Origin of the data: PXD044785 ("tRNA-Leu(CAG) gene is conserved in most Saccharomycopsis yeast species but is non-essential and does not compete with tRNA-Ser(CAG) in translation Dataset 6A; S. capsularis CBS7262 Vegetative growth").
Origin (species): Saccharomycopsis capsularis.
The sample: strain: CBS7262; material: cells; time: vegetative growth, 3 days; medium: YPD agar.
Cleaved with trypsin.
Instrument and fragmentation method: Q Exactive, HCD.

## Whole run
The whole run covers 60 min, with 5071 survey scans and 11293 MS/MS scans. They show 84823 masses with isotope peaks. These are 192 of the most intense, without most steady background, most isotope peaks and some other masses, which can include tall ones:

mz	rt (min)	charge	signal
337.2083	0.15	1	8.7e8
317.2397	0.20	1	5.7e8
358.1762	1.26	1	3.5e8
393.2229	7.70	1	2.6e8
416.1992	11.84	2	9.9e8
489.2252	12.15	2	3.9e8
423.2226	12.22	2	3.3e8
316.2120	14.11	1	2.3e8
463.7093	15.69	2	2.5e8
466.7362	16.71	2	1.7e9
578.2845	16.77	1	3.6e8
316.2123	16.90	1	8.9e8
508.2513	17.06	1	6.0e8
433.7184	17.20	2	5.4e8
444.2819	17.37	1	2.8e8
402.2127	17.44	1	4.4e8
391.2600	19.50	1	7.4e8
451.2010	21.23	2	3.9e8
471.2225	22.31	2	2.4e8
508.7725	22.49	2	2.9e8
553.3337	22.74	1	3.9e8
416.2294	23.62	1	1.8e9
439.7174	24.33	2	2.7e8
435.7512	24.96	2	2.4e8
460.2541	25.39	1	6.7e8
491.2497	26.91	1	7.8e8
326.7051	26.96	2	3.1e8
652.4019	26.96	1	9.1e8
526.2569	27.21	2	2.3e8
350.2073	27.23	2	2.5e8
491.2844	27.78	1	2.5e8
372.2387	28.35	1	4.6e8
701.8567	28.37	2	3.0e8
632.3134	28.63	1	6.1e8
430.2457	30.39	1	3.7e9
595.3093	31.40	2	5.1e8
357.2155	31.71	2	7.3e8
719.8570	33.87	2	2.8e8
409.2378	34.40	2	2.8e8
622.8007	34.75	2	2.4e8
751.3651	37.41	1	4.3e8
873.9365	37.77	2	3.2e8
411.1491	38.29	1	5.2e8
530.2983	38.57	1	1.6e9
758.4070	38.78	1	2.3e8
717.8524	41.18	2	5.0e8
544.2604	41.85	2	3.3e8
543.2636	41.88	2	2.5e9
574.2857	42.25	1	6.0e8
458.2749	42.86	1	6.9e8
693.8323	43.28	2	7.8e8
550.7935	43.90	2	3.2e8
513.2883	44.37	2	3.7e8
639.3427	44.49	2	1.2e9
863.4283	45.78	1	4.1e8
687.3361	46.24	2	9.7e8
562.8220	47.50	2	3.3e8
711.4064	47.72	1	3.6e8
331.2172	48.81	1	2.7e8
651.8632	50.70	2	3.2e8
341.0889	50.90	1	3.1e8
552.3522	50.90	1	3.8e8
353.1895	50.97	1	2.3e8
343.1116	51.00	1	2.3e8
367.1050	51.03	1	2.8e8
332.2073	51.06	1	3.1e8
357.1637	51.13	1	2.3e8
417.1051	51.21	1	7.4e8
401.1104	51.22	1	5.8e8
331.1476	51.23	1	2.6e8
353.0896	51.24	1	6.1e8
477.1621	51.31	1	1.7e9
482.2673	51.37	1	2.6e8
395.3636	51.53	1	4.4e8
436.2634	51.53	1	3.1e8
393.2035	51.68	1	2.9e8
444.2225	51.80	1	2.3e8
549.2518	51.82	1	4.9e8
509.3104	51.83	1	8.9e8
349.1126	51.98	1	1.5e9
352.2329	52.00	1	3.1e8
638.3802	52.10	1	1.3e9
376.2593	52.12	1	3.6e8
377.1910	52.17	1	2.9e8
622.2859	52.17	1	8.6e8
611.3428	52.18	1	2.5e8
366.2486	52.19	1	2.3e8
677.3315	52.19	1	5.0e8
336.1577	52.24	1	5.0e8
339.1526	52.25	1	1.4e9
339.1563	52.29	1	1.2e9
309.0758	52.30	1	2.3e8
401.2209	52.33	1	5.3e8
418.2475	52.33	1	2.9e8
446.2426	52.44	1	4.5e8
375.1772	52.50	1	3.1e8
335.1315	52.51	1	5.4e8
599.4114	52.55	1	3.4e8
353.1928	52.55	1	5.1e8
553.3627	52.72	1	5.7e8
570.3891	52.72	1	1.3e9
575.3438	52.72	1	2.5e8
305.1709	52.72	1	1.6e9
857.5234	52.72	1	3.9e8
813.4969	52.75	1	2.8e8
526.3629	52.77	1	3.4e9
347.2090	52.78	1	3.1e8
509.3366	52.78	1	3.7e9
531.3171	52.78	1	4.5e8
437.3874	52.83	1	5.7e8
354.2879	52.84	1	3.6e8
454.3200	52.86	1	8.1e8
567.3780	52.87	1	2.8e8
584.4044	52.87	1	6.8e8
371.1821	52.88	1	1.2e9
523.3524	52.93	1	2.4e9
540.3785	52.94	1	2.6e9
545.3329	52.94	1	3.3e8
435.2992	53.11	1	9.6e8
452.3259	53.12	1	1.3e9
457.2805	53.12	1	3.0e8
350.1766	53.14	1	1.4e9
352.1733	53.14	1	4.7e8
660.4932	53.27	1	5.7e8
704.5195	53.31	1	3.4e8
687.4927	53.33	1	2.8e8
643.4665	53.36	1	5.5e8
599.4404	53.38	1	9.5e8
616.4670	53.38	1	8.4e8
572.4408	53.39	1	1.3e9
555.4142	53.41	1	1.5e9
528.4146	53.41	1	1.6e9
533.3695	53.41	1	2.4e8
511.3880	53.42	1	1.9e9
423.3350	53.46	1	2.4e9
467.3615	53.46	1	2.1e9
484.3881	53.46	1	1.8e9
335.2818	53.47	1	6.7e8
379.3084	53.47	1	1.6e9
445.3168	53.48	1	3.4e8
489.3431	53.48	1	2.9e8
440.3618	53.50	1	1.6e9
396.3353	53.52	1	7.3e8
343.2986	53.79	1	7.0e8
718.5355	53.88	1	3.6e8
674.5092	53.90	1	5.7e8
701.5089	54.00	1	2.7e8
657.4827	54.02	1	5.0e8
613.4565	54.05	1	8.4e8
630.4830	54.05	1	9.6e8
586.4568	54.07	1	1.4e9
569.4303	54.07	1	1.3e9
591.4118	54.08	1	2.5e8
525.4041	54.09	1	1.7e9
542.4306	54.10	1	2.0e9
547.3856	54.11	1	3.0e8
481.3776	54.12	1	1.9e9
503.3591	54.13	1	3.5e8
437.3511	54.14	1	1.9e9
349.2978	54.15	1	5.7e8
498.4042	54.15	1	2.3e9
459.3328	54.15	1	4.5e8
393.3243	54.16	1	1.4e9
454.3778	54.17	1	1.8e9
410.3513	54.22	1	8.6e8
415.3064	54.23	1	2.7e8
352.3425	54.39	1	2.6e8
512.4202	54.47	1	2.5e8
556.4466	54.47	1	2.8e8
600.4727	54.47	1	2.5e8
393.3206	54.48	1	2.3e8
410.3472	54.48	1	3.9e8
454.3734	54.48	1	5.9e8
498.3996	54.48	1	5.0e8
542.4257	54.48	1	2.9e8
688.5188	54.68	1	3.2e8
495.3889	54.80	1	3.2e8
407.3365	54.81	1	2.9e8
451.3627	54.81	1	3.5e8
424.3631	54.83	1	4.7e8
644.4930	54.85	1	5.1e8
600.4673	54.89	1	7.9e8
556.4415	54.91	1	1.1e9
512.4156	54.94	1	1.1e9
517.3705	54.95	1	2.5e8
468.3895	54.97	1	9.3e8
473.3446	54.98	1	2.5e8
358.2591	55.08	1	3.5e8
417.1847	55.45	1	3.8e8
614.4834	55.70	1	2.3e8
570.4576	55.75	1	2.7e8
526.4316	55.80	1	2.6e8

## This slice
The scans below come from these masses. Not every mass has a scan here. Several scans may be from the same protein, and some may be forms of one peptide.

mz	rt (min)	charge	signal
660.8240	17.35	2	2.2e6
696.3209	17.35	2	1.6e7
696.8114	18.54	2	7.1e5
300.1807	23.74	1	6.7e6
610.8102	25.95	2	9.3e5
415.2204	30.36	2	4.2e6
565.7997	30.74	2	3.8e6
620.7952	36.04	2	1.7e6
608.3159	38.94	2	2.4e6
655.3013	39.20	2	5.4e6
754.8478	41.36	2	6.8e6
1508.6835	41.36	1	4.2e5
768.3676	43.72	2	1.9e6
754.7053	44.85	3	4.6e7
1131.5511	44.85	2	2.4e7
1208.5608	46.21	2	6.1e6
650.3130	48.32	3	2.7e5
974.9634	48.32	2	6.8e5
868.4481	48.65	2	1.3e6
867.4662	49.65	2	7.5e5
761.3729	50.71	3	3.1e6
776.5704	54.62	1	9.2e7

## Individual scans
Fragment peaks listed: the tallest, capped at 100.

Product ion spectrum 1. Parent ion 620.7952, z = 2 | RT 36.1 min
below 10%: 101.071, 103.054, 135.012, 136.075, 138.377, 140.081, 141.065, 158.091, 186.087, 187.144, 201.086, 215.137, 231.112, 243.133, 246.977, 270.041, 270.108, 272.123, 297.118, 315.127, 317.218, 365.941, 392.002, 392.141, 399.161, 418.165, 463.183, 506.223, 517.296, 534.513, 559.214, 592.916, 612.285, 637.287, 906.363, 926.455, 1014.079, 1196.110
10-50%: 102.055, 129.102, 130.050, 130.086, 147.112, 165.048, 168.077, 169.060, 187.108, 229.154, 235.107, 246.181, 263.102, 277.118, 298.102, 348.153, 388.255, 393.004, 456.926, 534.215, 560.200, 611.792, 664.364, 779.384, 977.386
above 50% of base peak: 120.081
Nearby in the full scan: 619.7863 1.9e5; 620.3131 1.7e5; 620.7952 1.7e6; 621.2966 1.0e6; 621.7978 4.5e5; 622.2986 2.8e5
Sequence: QGEFDFEAAVK
Reliability: confident
Source protein: Proteasome regulatory particle base subunit (DASC09_044850, A0AAV5QS84, Saccharomycopsis crataegensis)
Fragment annotation:
  101.071 a1
  102.055 immonium E
  120.081 immonium F
  129.102 y1-H2O
  130.086 y1-NH3
  147.112 y1
  158.091 a2
  168.077 b2-H2O
  169.060 b2-NH3
  186.087 b2
  201.086 internal EA
  229.154 y2-NH3
  235.107 internal FD-CO
  246.181 y2
  263.102 internal FD
  272.123 internal EAA
  277.118 internal EF
  297.118 b3-H2O
  298.102 b3-NH3
  315.127 b3
  317.218 y3
  348.153 internal FEA
  388.255 y4
  392.141 internal EFD
  463.183 internal DFEA
  517.296 y5
  559.214 b5-H2O
  560.200 b5-NH3
  611.792 parent-H2O++
  612.285 parent-NH3++
  664.364 y6
  779.384 y7
  906.363 b8-H2O
  926.455 y8
  977.386 b9-H2O

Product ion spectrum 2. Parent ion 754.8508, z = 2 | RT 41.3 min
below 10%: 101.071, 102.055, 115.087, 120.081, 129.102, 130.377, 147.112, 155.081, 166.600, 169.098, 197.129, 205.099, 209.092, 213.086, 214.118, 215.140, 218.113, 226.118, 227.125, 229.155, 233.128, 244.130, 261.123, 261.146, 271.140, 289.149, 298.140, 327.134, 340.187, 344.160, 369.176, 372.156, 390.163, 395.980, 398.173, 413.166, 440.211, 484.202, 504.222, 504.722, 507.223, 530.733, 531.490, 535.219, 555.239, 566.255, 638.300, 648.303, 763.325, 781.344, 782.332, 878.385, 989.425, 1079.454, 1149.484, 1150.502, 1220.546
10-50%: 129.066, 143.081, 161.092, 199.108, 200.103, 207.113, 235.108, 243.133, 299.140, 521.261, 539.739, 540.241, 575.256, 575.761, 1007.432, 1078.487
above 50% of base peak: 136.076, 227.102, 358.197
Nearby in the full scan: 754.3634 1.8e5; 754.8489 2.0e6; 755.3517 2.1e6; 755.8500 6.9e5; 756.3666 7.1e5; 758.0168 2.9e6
Sequence: EPYYLDPEAAAAGAA
Reliability: confident
Source protein: phosphoglycerate mutase (2,3-diphosphoglycerate-dependent) (DASC09_027150, A0AAV5QM16, Saccharomycopsis crataegensis)
Fragment annotation:
  102.055 a1
  136.076 immonium Y
  143.081 y2-H2O
  161.092 y2
  199.108 a2
  200.103 y3-H2O
  209.092 b2-H2O
  214.118 internal AAA
  218.113 y3
  227.102 b2
  271.140 y4-H2O
  289.149 y4
  298.140 internal PEA
  369.176 internal PEAA
  372.156 b3-H2O
  390.163 b3
  413.166 internal DPEA
  440.211 internal PEAAA
  535.219 b4-H2O
  648.303 b5-H2O
  763.325 b6-H2O
  781.344 b6
  878.385 b7
  989.425 b8-H2O
  1007.432 b8
  1078.487 b9
  1220.546 b11

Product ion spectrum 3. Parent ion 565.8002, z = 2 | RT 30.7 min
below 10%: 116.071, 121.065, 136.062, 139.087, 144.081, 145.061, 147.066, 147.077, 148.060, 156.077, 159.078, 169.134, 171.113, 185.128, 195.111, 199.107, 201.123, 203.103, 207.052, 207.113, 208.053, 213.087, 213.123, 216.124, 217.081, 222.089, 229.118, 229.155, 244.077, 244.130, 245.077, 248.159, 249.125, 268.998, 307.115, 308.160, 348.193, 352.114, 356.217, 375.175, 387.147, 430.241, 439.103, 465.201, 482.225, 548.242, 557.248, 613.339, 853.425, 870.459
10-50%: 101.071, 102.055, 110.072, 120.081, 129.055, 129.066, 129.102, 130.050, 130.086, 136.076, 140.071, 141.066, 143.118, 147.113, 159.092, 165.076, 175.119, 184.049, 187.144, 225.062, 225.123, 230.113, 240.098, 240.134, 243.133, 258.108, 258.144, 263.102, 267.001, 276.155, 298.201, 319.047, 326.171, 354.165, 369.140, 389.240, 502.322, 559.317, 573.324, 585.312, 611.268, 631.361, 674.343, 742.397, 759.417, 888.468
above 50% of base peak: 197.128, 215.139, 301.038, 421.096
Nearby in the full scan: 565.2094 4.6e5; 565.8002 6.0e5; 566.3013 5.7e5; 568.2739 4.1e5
Sequence: ELEQELLEK
Reliability: confident
Source protein: Tropomyosin (DASC09_036640, A0AAV5QNM2, Saccharomycopsis crataegensis)
Fragment annotation:
  101.071 immonium Q
  102.055 a1
  129.102 y1-H2O
  130.086 y1-NH3
  147.113 y1
  215.139 a2
  225.123 b2-H2O
  243.133 b2
  258.144 y2-H2O
  276.155 y2
  354.165 b3-H2O
  356.217 internal ELL
  369.140 internal EQE-H2O
  387.147 internal EQE
  389.240 y3
  482.225 b4-H2O
  502.322 y4
  611.268 b5-H2O
  631.361 y5
  742.397 y6-NH3
  759.417 y6
  870.459 y7-H2O
  888.468 y7

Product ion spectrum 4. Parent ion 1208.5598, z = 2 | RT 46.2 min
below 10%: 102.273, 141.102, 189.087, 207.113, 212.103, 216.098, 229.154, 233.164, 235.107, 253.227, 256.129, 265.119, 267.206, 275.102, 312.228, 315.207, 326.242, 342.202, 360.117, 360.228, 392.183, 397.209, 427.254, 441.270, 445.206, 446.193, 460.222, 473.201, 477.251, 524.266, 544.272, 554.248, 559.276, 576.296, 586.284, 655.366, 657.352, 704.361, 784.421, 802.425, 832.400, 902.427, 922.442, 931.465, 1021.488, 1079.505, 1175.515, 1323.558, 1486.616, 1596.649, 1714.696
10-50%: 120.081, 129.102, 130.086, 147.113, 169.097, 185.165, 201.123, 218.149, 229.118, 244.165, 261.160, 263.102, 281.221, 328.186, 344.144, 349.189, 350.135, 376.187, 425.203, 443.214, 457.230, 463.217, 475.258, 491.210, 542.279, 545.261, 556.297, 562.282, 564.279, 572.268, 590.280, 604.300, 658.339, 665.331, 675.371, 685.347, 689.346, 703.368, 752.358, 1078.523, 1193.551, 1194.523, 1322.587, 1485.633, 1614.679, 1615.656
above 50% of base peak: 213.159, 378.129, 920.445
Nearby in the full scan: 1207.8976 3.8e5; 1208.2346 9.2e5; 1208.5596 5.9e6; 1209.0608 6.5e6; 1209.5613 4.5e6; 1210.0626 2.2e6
Sequence: not identified

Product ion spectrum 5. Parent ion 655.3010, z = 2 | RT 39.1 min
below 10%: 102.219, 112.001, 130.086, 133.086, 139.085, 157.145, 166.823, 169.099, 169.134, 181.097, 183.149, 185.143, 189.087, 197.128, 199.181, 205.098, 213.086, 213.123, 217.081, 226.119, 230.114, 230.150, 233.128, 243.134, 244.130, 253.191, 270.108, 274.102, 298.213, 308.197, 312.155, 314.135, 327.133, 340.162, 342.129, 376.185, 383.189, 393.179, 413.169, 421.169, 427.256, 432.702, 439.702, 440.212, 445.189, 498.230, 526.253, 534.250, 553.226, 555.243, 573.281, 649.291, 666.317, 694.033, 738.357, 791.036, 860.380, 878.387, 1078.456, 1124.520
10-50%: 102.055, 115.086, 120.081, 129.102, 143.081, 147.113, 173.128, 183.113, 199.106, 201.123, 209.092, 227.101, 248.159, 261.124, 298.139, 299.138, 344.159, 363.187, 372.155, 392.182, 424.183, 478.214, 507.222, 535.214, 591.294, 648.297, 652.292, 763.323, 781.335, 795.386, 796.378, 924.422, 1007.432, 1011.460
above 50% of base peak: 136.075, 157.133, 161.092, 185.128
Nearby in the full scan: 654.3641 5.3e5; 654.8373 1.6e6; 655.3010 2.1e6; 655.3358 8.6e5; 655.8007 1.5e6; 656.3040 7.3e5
Compared with scan 2, this peptide measures about 199.10 Da lighter. The peaks in common include scan 2's b2, b6, b7, b8 and y2.
Sequence: EPYYLDPEAAAA
Reliability: confident
Source protein: phosphoglycerate mutase (2,3-diphosphoglycerate-dependent) (DASC09_027150, A0AAV5QM16, Saccharomycopsis crataegensis)
Fragment annotation:
  102.055 a1
  136.075 immonium Y
  143.081 y2-H2O
  161.092 y2
  199.106 a2
  209.092 b2-H2O
  227.101 b2
  298.139 internal PEA
  342.129 internal DPE
  372.155 b3-H2O
  392.182 internal YLD
  424.183 internal PYY
  440.212 internal YYL
  535.214 b4-H2O
  553.226 b4
  555.243 internal YYLD
  648.297 b5-H2O
  652.292 internal PYYLD
  763.323 b6-H2O
  781.335 b6
  860.380 b7-H2O
  878.387 b7
  1007.432 b8
  1078.456 b9

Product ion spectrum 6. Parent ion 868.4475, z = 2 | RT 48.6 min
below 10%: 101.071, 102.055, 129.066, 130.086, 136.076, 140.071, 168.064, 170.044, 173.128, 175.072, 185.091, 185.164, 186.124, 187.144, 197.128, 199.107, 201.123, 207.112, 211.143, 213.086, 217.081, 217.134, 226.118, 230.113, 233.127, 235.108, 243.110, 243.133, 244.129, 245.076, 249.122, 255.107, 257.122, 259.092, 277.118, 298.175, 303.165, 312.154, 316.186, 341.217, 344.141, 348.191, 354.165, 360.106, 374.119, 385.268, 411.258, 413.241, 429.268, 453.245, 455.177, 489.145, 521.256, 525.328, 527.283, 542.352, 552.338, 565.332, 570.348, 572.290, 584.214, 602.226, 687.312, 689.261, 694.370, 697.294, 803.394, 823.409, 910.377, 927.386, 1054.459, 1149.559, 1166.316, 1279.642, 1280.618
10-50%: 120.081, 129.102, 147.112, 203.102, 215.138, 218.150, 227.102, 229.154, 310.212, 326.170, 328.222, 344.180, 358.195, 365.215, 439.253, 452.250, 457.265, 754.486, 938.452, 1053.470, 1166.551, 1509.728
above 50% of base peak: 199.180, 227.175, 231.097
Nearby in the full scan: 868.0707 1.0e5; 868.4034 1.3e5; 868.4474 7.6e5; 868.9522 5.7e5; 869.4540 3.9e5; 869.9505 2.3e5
Sequence: TIIEILN(+0.98)DEELSFAK
Reliability: confident
Source protein: Alanine--tRNA ligase (ALA1, A0AAV5QUI2, Saccharomycopsis crataegensis)
Fragment annotation:
  102.055 immonium E
  120.081 immonium F
  129.102 y1-H2O
  130.086 y1-NH3
  147.112 y1
  187.144 a2
  197.128 b2-H2O
  201.123 y2-NH3
  215.138 b2
  218.150 y2
  310.212 b3-H2O
  328.222 b3
  348.191 y3-NH3
  365.215 y3
  374.119 internal DEE
  429.268 a4
  439.253 b4-H2O
  452.250 y4
  457.265 b4
  489.145 internal N(+0.98)DEE
  542.352 a5
  552.338 b5-H2O
  565.332 y5
  570.348 b5
  694.370 y6
  823.409 y7
  938.452 y8
  1053.470 y9
  1166.551 y10
  1279.642 y11

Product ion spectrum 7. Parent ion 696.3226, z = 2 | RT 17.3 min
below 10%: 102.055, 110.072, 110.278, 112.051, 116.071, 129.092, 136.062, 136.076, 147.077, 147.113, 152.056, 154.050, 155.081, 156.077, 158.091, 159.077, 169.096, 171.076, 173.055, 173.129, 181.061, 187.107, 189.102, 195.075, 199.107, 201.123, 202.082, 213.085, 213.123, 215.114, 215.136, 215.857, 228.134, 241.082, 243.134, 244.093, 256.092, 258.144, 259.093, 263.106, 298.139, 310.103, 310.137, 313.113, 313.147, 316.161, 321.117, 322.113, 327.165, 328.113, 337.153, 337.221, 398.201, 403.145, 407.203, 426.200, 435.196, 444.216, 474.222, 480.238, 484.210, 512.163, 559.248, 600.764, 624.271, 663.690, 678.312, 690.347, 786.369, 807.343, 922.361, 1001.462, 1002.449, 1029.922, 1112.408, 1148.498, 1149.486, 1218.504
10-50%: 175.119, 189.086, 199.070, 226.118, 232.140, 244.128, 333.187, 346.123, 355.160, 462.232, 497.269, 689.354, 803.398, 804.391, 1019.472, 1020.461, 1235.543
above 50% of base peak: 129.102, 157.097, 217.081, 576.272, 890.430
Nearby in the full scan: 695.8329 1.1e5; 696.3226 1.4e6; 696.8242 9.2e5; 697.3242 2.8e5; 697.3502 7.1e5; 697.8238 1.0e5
Sequence: GVSEESNLNETGR
Reliability: confident
Source protein: ATP synthase subunit alpha (DASC09_000490, A0AAV5QDC8, Saccharomycopsis crataegensis)
Fragment annotation:
  102.055 immonium E
  129.102 a2
  157.097 b2
  158.091 y1-NH3
  159.077 internal TG
  169.096 internal VS-H2O
  175.119 y1
  187.107 internal VS
  189.086 internal SE-CO
  199.070 internal SE-H2O
  202.082 internal SN
  215.114 y2-NH3
  217.081 internal SE
  226.118 b3-H2O
  228.134 internal NL
  232.140 y2
  241.082 internal EE-H2O
  244.093 internal NE
  244.128 b3
  259.093 internal EE
  316.161 y3-NH3
  328.113 internal SEE-H2O
  333.187 y3
  346.123 internal SEE
  355.160 b4-H2O
  444.216 y4-H2O
  462.232 y4
  559.248 y5-NH3
  576.272 y5
  689.354 y6
  786.369 y7-NH3
  803.398 y7
  890.430 y8
  1001.462 y9-H2O
  1002.449 y9-NH3
  1019.472 y9
  1235.543 y11

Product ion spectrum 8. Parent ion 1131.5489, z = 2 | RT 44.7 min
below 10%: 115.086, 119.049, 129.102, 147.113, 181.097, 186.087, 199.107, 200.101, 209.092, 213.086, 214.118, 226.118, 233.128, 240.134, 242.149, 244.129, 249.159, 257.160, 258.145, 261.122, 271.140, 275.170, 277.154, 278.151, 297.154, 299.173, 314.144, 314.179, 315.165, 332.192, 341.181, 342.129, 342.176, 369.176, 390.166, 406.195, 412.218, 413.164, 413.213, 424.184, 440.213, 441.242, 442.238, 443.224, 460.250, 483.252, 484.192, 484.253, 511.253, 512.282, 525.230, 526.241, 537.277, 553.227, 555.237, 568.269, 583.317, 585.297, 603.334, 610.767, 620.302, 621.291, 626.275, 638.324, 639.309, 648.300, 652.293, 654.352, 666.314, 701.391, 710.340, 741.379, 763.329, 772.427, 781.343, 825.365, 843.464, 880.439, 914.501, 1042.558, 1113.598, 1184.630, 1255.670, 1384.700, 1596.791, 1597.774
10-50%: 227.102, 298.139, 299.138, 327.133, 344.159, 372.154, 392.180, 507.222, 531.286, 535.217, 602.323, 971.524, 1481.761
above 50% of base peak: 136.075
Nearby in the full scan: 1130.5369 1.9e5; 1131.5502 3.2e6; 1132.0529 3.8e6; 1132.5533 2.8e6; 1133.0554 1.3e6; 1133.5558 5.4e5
Against scan 2, the neutral mass is about 753.40 Da heavier. The peaks in common include scan 2's b2, b3 and b6. Moved by the same mass: that scan's y2 to 914.501 (y10 here), y3 to 971.524 (y11 here), y4 to 1042.558 (y12 here).
Sequence: EPYYLDPEAAAAGAAAVAAQGQK
Reliability: confident
Source protein: phosphoglycerate mutase (2,3-diphosphoglycerate-dependent) (DASC09_027150, A0AAV5QM16, Saccharomycopsis crataegensis)
Fragment annotation:
  129.102 y1-H2O
  136.075 immonium Y
  147.113 y1
  186.087 internal QG
  199.107 a2
  200.101 internal AQ
  209.092 b2-H2O
  213.086 internal DP
  214.118 internal AAA
  227.102 b2
  233.128 internal PY-CO
  242.149 internal AAV
  249.159 internal YL-CO
  257.160 y2-H2O
  258.145 y2-NH3
  261.122 internal PY
  271.140 internal AAQ
  275.170 y2
  277.154 internal YL
  298.139 internal PEA
  299.138 internal YY-CO
  314.144 internal QGQ
  314.179 y3-H2O
  315.165 y3-NH3
  327.133 internal YY
  332.192 y3
  342.129 internal DPE
  369.176 internal PEAA
  372.154 b3-H2O
  390.166 b3
  392.180 internal YLD
  413.164 internal DPEA
  424.184 internal PYY
  440.213 internal YYL
  442.238 y4-H2O
  443.224 y4-NH3
  460.250 y4
  511.253 internal PEAAAA
  525.230 a4
  531.286 y5
  535.217 b4-H2O
  553.227 b4
  585.297 y6-NH3
  602.323 y6
  648.300 b5-H2O
  652.293 internal PYYLD
  666.314 b5
  701.391 y7
  741.379 y17++
  763.329 b6-H2O
  772.427 y8
  781.343 b6
  843.464 y9
  914.501 y10
  971.524 y11
  1042.558 y12
  1113.598 y13
  1184.630 y14
  1255.670 y15
  1384.700 y16
  1481.761 y17
  1596.791 y18

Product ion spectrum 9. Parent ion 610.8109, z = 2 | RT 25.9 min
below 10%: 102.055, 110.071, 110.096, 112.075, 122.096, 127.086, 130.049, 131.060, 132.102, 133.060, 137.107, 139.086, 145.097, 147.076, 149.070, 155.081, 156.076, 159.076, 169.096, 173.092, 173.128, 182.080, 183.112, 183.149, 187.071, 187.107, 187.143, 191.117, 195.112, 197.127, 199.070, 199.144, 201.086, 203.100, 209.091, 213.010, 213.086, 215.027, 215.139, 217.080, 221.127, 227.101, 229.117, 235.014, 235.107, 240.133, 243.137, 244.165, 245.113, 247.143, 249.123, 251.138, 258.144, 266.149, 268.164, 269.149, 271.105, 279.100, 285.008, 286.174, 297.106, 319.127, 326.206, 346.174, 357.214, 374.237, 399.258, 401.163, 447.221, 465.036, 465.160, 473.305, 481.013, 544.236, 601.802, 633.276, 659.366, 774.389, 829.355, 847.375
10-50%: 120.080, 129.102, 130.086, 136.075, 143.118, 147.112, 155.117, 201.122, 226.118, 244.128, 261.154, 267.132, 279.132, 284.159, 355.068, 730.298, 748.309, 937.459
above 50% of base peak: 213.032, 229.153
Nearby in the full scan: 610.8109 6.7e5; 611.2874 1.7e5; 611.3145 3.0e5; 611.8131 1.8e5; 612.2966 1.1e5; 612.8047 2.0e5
Sequence: (+26.02)-EKYDADVLNK
Reliability: fairly confident
Source protein: Ribosomal 60S subunit protein L11B (DASC09_010790, A0AAV5QGG4, Saccharomycopsis crataegensis)
Fragment annotation:
  102.055 immonium E
  129.102 y1-H2O
  130.086 y1-NH3
  136.075 immonium Y
  147.112 y1
  244.128 y2-NH3
  261.154 y2
  266.149 b2-H2O
  267.132 b2-NH3
  284.159 b2
  357.214 y3-NH3
  374.237 y3
  401.163 internal DADV
  447.221 b3
  465.160 internal YDAD
  473.305 y4
  544.236 b4-H2O
  601.802 parent-H2O++
  633.276 b5
  659.366 y6
  730.298 b6-H2O
  748.309 b6
  774.389 y7
  847.375 b7
  937.459 y8

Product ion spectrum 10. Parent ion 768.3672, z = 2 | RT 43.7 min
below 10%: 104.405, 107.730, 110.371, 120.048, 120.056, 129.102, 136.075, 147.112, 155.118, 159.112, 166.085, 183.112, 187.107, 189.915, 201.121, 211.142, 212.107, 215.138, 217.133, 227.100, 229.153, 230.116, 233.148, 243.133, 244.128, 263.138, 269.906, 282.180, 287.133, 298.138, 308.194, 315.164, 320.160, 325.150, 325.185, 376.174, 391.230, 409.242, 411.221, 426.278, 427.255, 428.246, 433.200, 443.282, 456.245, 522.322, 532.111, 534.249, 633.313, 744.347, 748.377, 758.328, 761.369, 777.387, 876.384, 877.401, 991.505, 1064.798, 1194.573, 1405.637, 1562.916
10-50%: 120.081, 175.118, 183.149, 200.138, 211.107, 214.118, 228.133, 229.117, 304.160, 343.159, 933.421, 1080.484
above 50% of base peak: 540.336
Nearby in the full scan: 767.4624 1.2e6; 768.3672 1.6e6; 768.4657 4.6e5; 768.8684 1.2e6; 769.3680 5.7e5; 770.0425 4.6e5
Sequence: (+42.01)-SVNIFGDQVTEER
Reliability: confident
Source protein: CCT-beta (DASC09_006810, A0AAV5QFC1, Saccharomycopsis crataegensis)
Fragment annotation:
  120.081 immonium F
  175.118 y1
  200.138 internal NI-CO
  201.121 a2
  211.107 b2-H2O
  214.118 internal VN
  228.133 internal NI
  229.117 b2
  287.133 y2-NH3
  304.160 y2
  315.164 a3
  325.150 b3-H2O
  343.159 b3
  428.246 a4
  433.200 y3
  456.245 b4
  534.249 y4
  633.313 y5
  744.347 y6-NH3
  758.328 b7-NH3
  761.369 y6
  933.421 y8
  1080.484 y9

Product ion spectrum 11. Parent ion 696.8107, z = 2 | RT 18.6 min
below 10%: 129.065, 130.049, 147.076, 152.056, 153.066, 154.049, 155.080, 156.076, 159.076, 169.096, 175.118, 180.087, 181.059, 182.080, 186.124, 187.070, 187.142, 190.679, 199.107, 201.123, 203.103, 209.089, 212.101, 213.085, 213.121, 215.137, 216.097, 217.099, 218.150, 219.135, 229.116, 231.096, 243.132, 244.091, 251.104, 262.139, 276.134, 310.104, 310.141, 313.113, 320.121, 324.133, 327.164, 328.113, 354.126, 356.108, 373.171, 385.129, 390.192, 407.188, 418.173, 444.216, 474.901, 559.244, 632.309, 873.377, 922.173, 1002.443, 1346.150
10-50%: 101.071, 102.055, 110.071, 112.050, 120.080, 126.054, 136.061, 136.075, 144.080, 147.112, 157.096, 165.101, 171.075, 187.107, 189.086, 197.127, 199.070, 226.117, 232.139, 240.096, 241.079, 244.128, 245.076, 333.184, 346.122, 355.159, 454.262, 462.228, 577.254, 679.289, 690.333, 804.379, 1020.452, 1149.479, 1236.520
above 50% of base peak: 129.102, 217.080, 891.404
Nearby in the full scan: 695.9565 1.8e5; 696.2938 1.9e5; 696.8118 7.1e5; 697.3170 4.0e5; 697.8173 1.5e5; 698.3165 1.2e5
Against scan 7, this peptide measures about 0.98 Da heavier. Recurring here: that scan's b2, b3, y1, y2, y3 and y4. Moved by the same mass: that scan's y5 to 577.254, y6 to 690.333, y7 to 804.379, y8 to 891.404, y9 to 1020.452.
Sequence: GVSEESNLN(+0.98)ETGR
Reliability: confident
Source protein: ATP synthase subunit alpha (DASC09_000490, A0AAV5QDC8, Saccharomycopsis crataegensis)
Fragment annotation:
  102.055 immonium E
  129.102 a2
  157.096 b2
  175.118 y1
  226.117 b3-H2O
  232.139 y2
  244.128 b3
  328.113 internal SEE-H2O
  333.184 y3
  346.122 internal SEE
  355.159 b4-H2O
  373.171 b4
  444.216 y4-H2O
  462.228 y4
  559.244 y5-H2O
  577.254 y5
  690.333 y6
  804.379 y7
  891.404 y8
  1002.443 y9-H2O
  1020.452 y9
  1236.520 y11

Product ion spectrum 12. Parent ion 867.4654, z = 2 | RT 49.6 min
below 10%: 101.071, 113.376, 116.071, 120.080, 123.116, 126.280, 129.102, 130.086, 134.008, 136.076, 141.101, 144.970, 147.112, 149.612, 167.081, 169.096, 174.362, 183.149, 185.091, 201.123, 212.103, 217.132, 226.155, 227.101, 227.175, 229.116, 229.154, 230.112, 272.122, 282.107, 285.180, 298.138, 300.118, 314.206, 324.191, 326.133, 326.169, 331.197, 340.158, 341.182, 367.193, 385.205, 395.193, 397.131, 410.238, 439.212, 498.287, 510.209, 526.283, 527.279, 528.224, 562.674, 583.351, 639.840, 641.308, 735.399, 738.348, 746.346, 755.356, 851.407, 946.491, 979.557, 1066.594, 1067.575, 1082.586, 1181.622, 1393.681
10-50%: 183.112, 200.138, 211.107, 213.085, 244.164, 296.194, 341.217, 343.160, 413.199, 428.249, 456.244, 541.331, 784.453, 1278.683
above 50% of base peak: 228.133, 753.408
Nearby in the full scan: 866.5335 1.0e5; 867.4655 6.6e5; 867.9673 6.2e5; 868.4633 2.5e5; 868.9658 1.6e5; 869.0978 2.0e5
Sequence: LNIDPDSLIPDLPSPK
Reliability: confident
Source protein: Ribosome biogenesis protein ERB1 (ERB1, A0AAV5QJ66, Saccharomycopsis crataegensis)
Fragment annotation:
  129.102 y1-H2O
  130.086 y1-NH3
  147.112 y1
  167.081 internal PS-H2O
  183.112 internal SL-H2O
  185.091 internal PS
  200.138 a2
  201.123 internal SL
  211.107 b2-NH3
  213.085 internal DP
  226.155 y2-H2O
  227.175 internal LI
  228.133 b2
  229.116 internal ID
  244.164 y2
  282.107 internal PDS-H2O
  296.194 internal SLI-H2O
  300.118 internal PDS
  314.206 internal SLI
  324.191 b3-NH3
  326.169 internal IDP
  331.197 y3
  341.217 b3
  343.160 internal NID
  410.238 y4-H2O
  413.199 internal PDSL
  428.249 y4
  439.212 b4-NH3
  456.244 b4
  526.283 internal PDSLI
  541.331 y5
  639.840 y12++
  735.399 y7-H2O
  753.408 y7
  755.356 b7
  851.407 b8-NH3
  1066.594 y10
  1181.622 y11
  1278.683 y12

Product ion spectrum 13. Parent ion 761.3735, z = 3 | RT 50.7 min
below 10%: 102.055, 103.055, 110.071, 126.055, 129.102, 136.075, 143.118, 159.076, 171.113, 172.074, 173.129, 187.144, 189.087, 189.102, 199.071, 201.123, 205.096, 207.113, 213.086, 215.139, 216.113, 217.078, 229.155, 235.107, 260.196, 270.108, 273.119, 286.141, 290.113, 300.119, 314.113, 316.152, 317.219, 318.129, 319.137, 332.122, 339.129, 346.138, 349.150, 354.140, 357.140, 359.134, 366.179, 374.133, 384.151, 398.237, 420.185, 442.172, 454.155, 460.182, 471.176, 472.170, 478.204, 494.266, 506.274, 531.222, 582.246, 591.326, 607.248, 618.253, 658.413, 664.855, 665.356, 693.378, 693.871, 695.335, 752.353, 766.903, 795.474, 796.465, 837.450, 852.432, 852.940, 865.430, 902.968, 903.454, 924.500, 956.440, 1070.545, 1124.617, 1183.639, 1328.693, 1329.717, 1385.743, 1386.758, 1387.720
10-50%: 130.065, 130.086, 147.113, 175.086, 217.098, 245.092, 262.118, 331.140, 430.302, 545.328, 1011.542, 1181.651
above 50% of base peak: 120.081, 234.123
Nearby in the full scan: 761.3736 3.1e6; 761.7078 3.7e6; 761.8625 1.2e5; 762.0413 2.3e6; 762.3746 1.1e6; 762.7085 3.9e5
Sequence: NFSETGNFGFGISEHIDLGIK
Reliability: confident
Source protein: Ribosomal 60S subunit protein L11B (DASC09_010790, A0AAV5QGG4, Saccharomycopsis crataegensis)
Fragment annotation:
  102.055 immonium E
  110.071 immonium H
  120.081 immonium F
  129.102 y1-H2O
  130.086 y1-NH3
  143.118 internal GI-CO
  147.113 y1
  159.076 internal TG
  171.113 internal GI
  173.129 internal IS-CO
  201.123 internal IS
  205.096 internal FG
  207.113 internal FS-CO
  217.098 internal FS-H2O
  234.123 a2
  235.107 internal FS
  245.092 b2-NH3
  260.196 y2
  262.118 b2
  273.119 internal TGN
  286.141 internal DLG
  300.119 internal SET-H2O
  317.219 y3
  318.129 internal SET
  319.137 internal GNF
  331.140 b3-H2O
  332.122 b3-NH3
  349.150 b3
  354.140 internal SEH
  366.179 internal HID
  398.237 y7++
  420.185 internal TGNF
  430.302 y4
  460.182 b4-H2O
  506.274 y9++
  545.328 y5
  591.326 y11++
  618.253 b6-H2O
  658.413 y6
  664.855 y12++
  693.378 y13++
  766.903 y14++
  795.474 y7
  852.432 y16++
  852.940 y16++ M+1
  902.968 y17++
  924.500 y8
  1011.542 y9
  1124.617 y10
  1181.651 y11
  1385.743 y13
  1386.758 y13 M+1

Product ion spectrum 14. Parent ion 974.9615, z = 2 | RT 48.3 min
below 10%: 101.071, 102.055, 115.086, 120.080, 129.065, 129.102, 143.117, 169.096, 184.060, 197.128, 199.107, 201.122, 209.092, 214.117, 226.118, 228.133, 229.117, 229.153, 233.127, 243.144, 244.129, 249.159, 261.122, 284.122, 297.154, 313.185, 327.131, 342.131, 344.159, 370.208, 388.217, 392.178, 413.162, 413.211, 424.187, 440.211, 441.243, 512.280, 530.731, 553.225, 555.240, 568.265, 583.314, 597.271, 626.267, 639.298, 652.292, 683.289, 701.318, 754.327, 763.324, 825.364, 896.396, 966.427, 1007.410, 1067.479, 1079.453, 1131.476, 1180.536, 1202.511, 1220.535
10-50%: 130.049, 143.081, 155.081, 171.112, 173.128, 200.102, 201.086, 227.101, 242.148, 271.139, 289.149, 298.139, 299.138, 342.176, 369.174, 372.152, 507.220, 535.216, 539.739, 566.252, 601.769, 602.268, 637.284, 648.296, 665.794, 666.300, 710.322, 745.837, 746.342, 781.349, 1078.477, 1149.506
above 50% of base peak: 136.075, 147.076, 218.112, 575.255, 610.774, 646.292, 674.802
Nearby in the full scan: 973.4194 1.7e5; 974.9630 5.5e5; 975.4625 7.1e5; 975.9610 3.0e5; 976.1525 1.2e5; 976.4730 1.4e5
Compared with scan 8, the neutral mass is about 313.17 Da lighter. The peaks in common include scan 8's b2 and b4. Shifted by that mass: that scan's y4 to 147.076 (y1 here), y5 to 218.112 (y2 here), y6 to 289.149 (y3 here), y7 to 388.217 (y4 here).
Sequence: EPYYLDPEAAAAGAAAVAAQ
Reliability: confident
Source protein: phosphoglycerate mutase (2,3-diphosphoglycerate-dependent) (DASC09_027150, A0AAV5QM16, Saccharomycopsis crataegensis)
Fragment annotation:
  101.071 immonium Q
  102.055 a1
  129.065 y1-H2O
  130.049 y1-NH3
  136.075 immonium Y
  147.076 y1
  199.107 a2
  200.102 y2-H2O
  201.086 y2-NH3
  209.092 b2-H2O
  214.117 internal AAA
  218.112 y2
  227.101 b2
  242.148 internal AAV
  271.139 y3-H2O
  289.149 y3
  298.139 internal PEA
  313.185 internal AAAV
  369.174 internal PEAA
  370.208 y4-H2O
  372.152 b3-H2O
  388.217 y4
  392.178 internal YLD
  413.162 internal DPEA
  424.187 internal PYY
  440.211 internal PEAAA
  535.216 b4-H2O
  553.225 b4
  555.240 internal YYLD
  648.296 b5-H2O
  652.292 internal PYYLD
  763.324 b6-H2O
  1078.477 b9
  1149.506 b10
  1220.535 b11

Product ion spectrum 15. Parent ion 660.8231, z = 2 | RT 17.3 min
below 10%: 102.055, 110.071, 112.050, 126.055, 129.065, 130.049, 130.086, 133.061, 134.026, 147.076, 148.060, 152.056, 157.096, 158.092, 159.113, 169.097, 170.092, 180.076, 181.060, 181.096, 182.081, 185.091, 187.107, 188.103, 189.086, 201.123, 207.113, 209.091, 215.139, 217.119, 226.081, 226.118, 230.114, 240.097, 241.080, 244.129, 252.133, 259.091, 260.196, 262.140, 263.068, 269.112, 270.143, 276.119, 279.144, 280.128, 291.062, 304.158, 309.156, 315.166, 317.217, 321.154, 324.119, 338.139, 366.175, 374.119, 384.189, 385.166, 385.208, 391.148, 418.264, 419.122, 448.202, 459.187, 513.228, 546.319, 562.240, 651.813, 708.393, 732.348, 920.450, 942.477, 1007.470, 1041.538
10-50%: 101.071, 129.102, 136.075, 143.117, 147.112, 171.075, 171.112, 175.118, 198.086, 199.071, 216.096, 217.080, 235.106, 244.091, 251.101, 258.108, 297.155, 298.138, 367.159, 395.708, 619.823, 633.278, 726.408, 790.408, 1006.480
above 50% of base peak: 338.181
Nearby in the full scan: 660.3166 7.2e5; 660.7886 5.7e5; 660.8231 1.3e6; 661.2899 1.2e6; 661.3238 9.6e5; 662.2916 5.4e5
Sequence: QSVSEPM(+15.99)QTGLK
Reliability: leaning
Alternative assignments: QSVSEP(+15.99)MQTGLK (doubtful)
The site of the modification is ambiguous.
Source protein: ATP synthase subunit alpha (DASC09_000490, A0AAV5QDC8, Saccharomycopsis crataegensis), if the peptide is right
Fragment annotation (best match):
  101.071 a1
  102.055 immonium E
  129.102 y1-H2O
  130.086 y1-NH3
  147.112 y1
  188.103 a2
  198.086 b2-H2O
  199.071 b2-NH3
  216.096 b2
  260.196 y2
  297.155 b3-H2O
  298.138 b3-NH3
  315.166 b3
  317.217 y3
  338.181 y6-H2O++
  384.189 b4-H2O
  385.166 b4-NH3
  395.708 y7++
  418.264 y4
  513.228 b5-H2O
  546.319 y5
  651.813 parent-H2O++
  726.408 y7-CH4SO
  790.408 y7
  942.477 y9-CH4SO
  1006.480 y9

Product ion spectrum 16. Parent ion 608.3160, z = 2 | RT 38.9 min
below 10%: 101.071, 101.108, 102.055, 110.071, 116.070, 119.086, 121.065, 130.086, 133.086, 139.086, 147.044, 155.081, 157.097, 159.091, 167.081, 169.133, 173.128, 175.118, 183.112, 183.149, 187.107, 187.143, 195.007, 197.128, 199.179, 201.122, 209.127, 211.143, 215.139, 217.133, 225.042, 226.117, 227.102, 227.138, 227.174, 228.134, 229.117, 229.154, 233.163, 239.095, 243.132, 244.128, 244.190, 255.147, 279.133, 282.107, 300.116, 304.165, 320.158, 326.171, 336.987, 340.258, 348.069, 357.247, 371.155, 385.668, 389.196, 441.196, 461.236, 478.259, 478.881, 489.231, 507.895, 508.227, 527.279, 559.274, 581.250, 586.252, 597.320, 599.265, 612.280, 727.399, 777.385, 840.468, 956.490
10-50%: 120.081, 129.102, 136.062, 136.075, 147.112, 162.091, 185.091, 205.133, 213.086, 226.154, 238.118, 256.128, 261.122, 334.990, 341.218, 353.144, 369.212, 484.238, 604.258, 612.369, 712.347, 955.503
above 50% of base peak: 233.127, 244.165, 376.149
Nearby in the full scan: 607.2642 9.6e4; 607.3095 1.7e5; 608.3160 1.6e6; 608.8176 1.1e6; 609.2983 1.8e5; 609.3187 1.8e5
Sequence: (+26.02)-YADLDPSALPK
Reliability: fairly confident
Source protein: phosphoglycerate mutase (2,3-diphosphoglycerate-dependent) (DASC09_027150, A0AAV5QM16, Saccharomycopsis crataegensis)
Fragment annotation:
  101.108 immonium K
  129.102 y1-H2O
  130.086 y1-NH3
  136.075 immonium Y
  147.112 y1
  157.097 internal PS-CO
  162.091 a1
  167.081 internal PS-H2O
  183.149 internal LP-CO
  185.091 internal PS
  201.122 internal DL-CO
  211.143 internal LP
  213.086 internal DP
  226.154 y2-H2O
  227.138 y2-NH3
  229.117 internal DL
  233.127 a2
  238.118 internal PSA-H2O
  244.165 y2
  256.128 internal PSA
  261.122 b2
  282.107 internal DPS-H2O
  300.116 internal DPS
  326.171 internal LDP
  357.247 y3
  369.212 internal PSAL
  371.155 internal DPSA
  376.149 b3
  441.196 internal DLDP
  461.236 a4
  478.259 y9++
  489.231 b4
  586.252 b5-H2O
  604.258 b5
  612.369 y6
  727.399 y7
  955.503 y9

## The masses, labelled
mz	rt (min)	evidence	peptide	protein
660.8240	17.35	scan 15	QSVSEPM(+15.99)QTGLK (uncertain)	ATP synthase subunit alpha (A0AAV5QDC8), if the peptide is right
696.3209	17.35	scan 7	GVSEESNLNETGR	ATP synthase subunit alpha (A0AAV5QDC8)
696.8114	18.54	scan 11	GVSEESNLN(+0.98)ETGR	ATP synthase subunit alpha (A0AAV5QDC8)
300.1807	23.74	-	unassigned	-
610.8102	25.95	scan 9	(+26.02)-EKYDADVLNK	Ribosomal 60S subunit protein L11B (A0AAV5QGG4)
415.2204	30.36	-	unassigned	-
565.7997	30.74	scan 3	ELEQELLEK	Tropomyosin (A0AAV5QNM2)
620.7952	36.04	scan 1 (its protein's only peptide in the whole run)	QGEFDFEAAVK	Proteasome regulatory particle base subunit (A0AAV5QS84) (rests on one peptide)
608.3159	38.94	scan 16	(+26.02)-YADLDPSALPK	phosphoglycerate mutase (2,3-diphosphoglycerate-dependent) (A0AAV5QM16)
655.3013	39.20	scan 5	EPYYLDPEAAAA	phosphoglycerate mutase (2,3-diphosphoglycerate-dependent) (A0AAV5QM16)
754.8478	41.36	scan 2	EPYYLDPEAAAAGAA	phosphoglycerate mutase (2,3-diphosphoglycerate-dependent) (A0AAV5QM16)
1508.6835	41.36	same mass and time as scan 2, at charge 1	EPYYLDPEAAAAGAA	phosphoglycerate mutase (2,3-diphosphoglycerate-dependent) (A0AAV5QM16)
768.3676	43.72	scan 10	(+42.01)-SVNIFGDQVTEER	CCT-beta (A0AAV5QFC1)
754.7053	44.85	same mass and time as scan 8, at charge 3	EPYYLDPEAAAAGAAAVAAQGQK	phosphoglycerate mutase (2,3-diphosphoglycerate-dependent) (A0AAV5QM16)
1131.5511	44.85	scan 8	EPYYLDPEAAAAGAAAVAAQGQK	phosphoglycerate mutase (2,3-diphosphoglycerate-dependent) (A0AAV5QM16)
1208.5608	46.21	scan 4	unassigned	-
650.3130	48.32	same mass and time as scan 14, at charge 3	EPYYLDPEAAAAGAAAVAAQ	phosphoglycerate mutase (2,3-diphosphoglycerate-dependent) (A0AAV5QM16)
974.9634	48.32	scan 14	EPYYLDPEAAAAGAAAVAAQ	phosphoglycerate mutase (2,3-diphosphoglycerate-dependent) (A0AAV5QM16)
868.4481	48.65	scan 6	TIIEILN(+0.98)DEELSFAK	ALA1
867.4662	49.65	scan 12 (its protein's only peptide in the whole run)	LNIDPDSLIPDLPSPK	ERB1 (rests on one peptide)
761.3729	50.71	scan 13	NFSETGNFGFGISEHIDLGIK	Ribosomal 60S subunit protein L11B (A0AAV5QGG4)
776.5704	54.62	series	likely an ethoxylated polymer, one of a series 44.026 Da apart in neutral mass	-

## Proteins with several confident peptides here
- Scans 2, 5, 8, 14 and 16: 5 peptides of phosphoglycerate mutase (2,3-diphosphoglycerate-dependent) (DASC09_027150, A0AAV5QM16, Saccharomycopsis crataegensis). These scans cover residues 139-149 and 226-248 of its 249 residues.
- Scans 9 and 13: 2 peptides of Ribosomal 60S subunit protein L11B (DASC09_010790, A0AAV5QGG4, Saccharomycopsis crataegensis). These scans cover residues 113-133 and 183-192 of its 193 residues.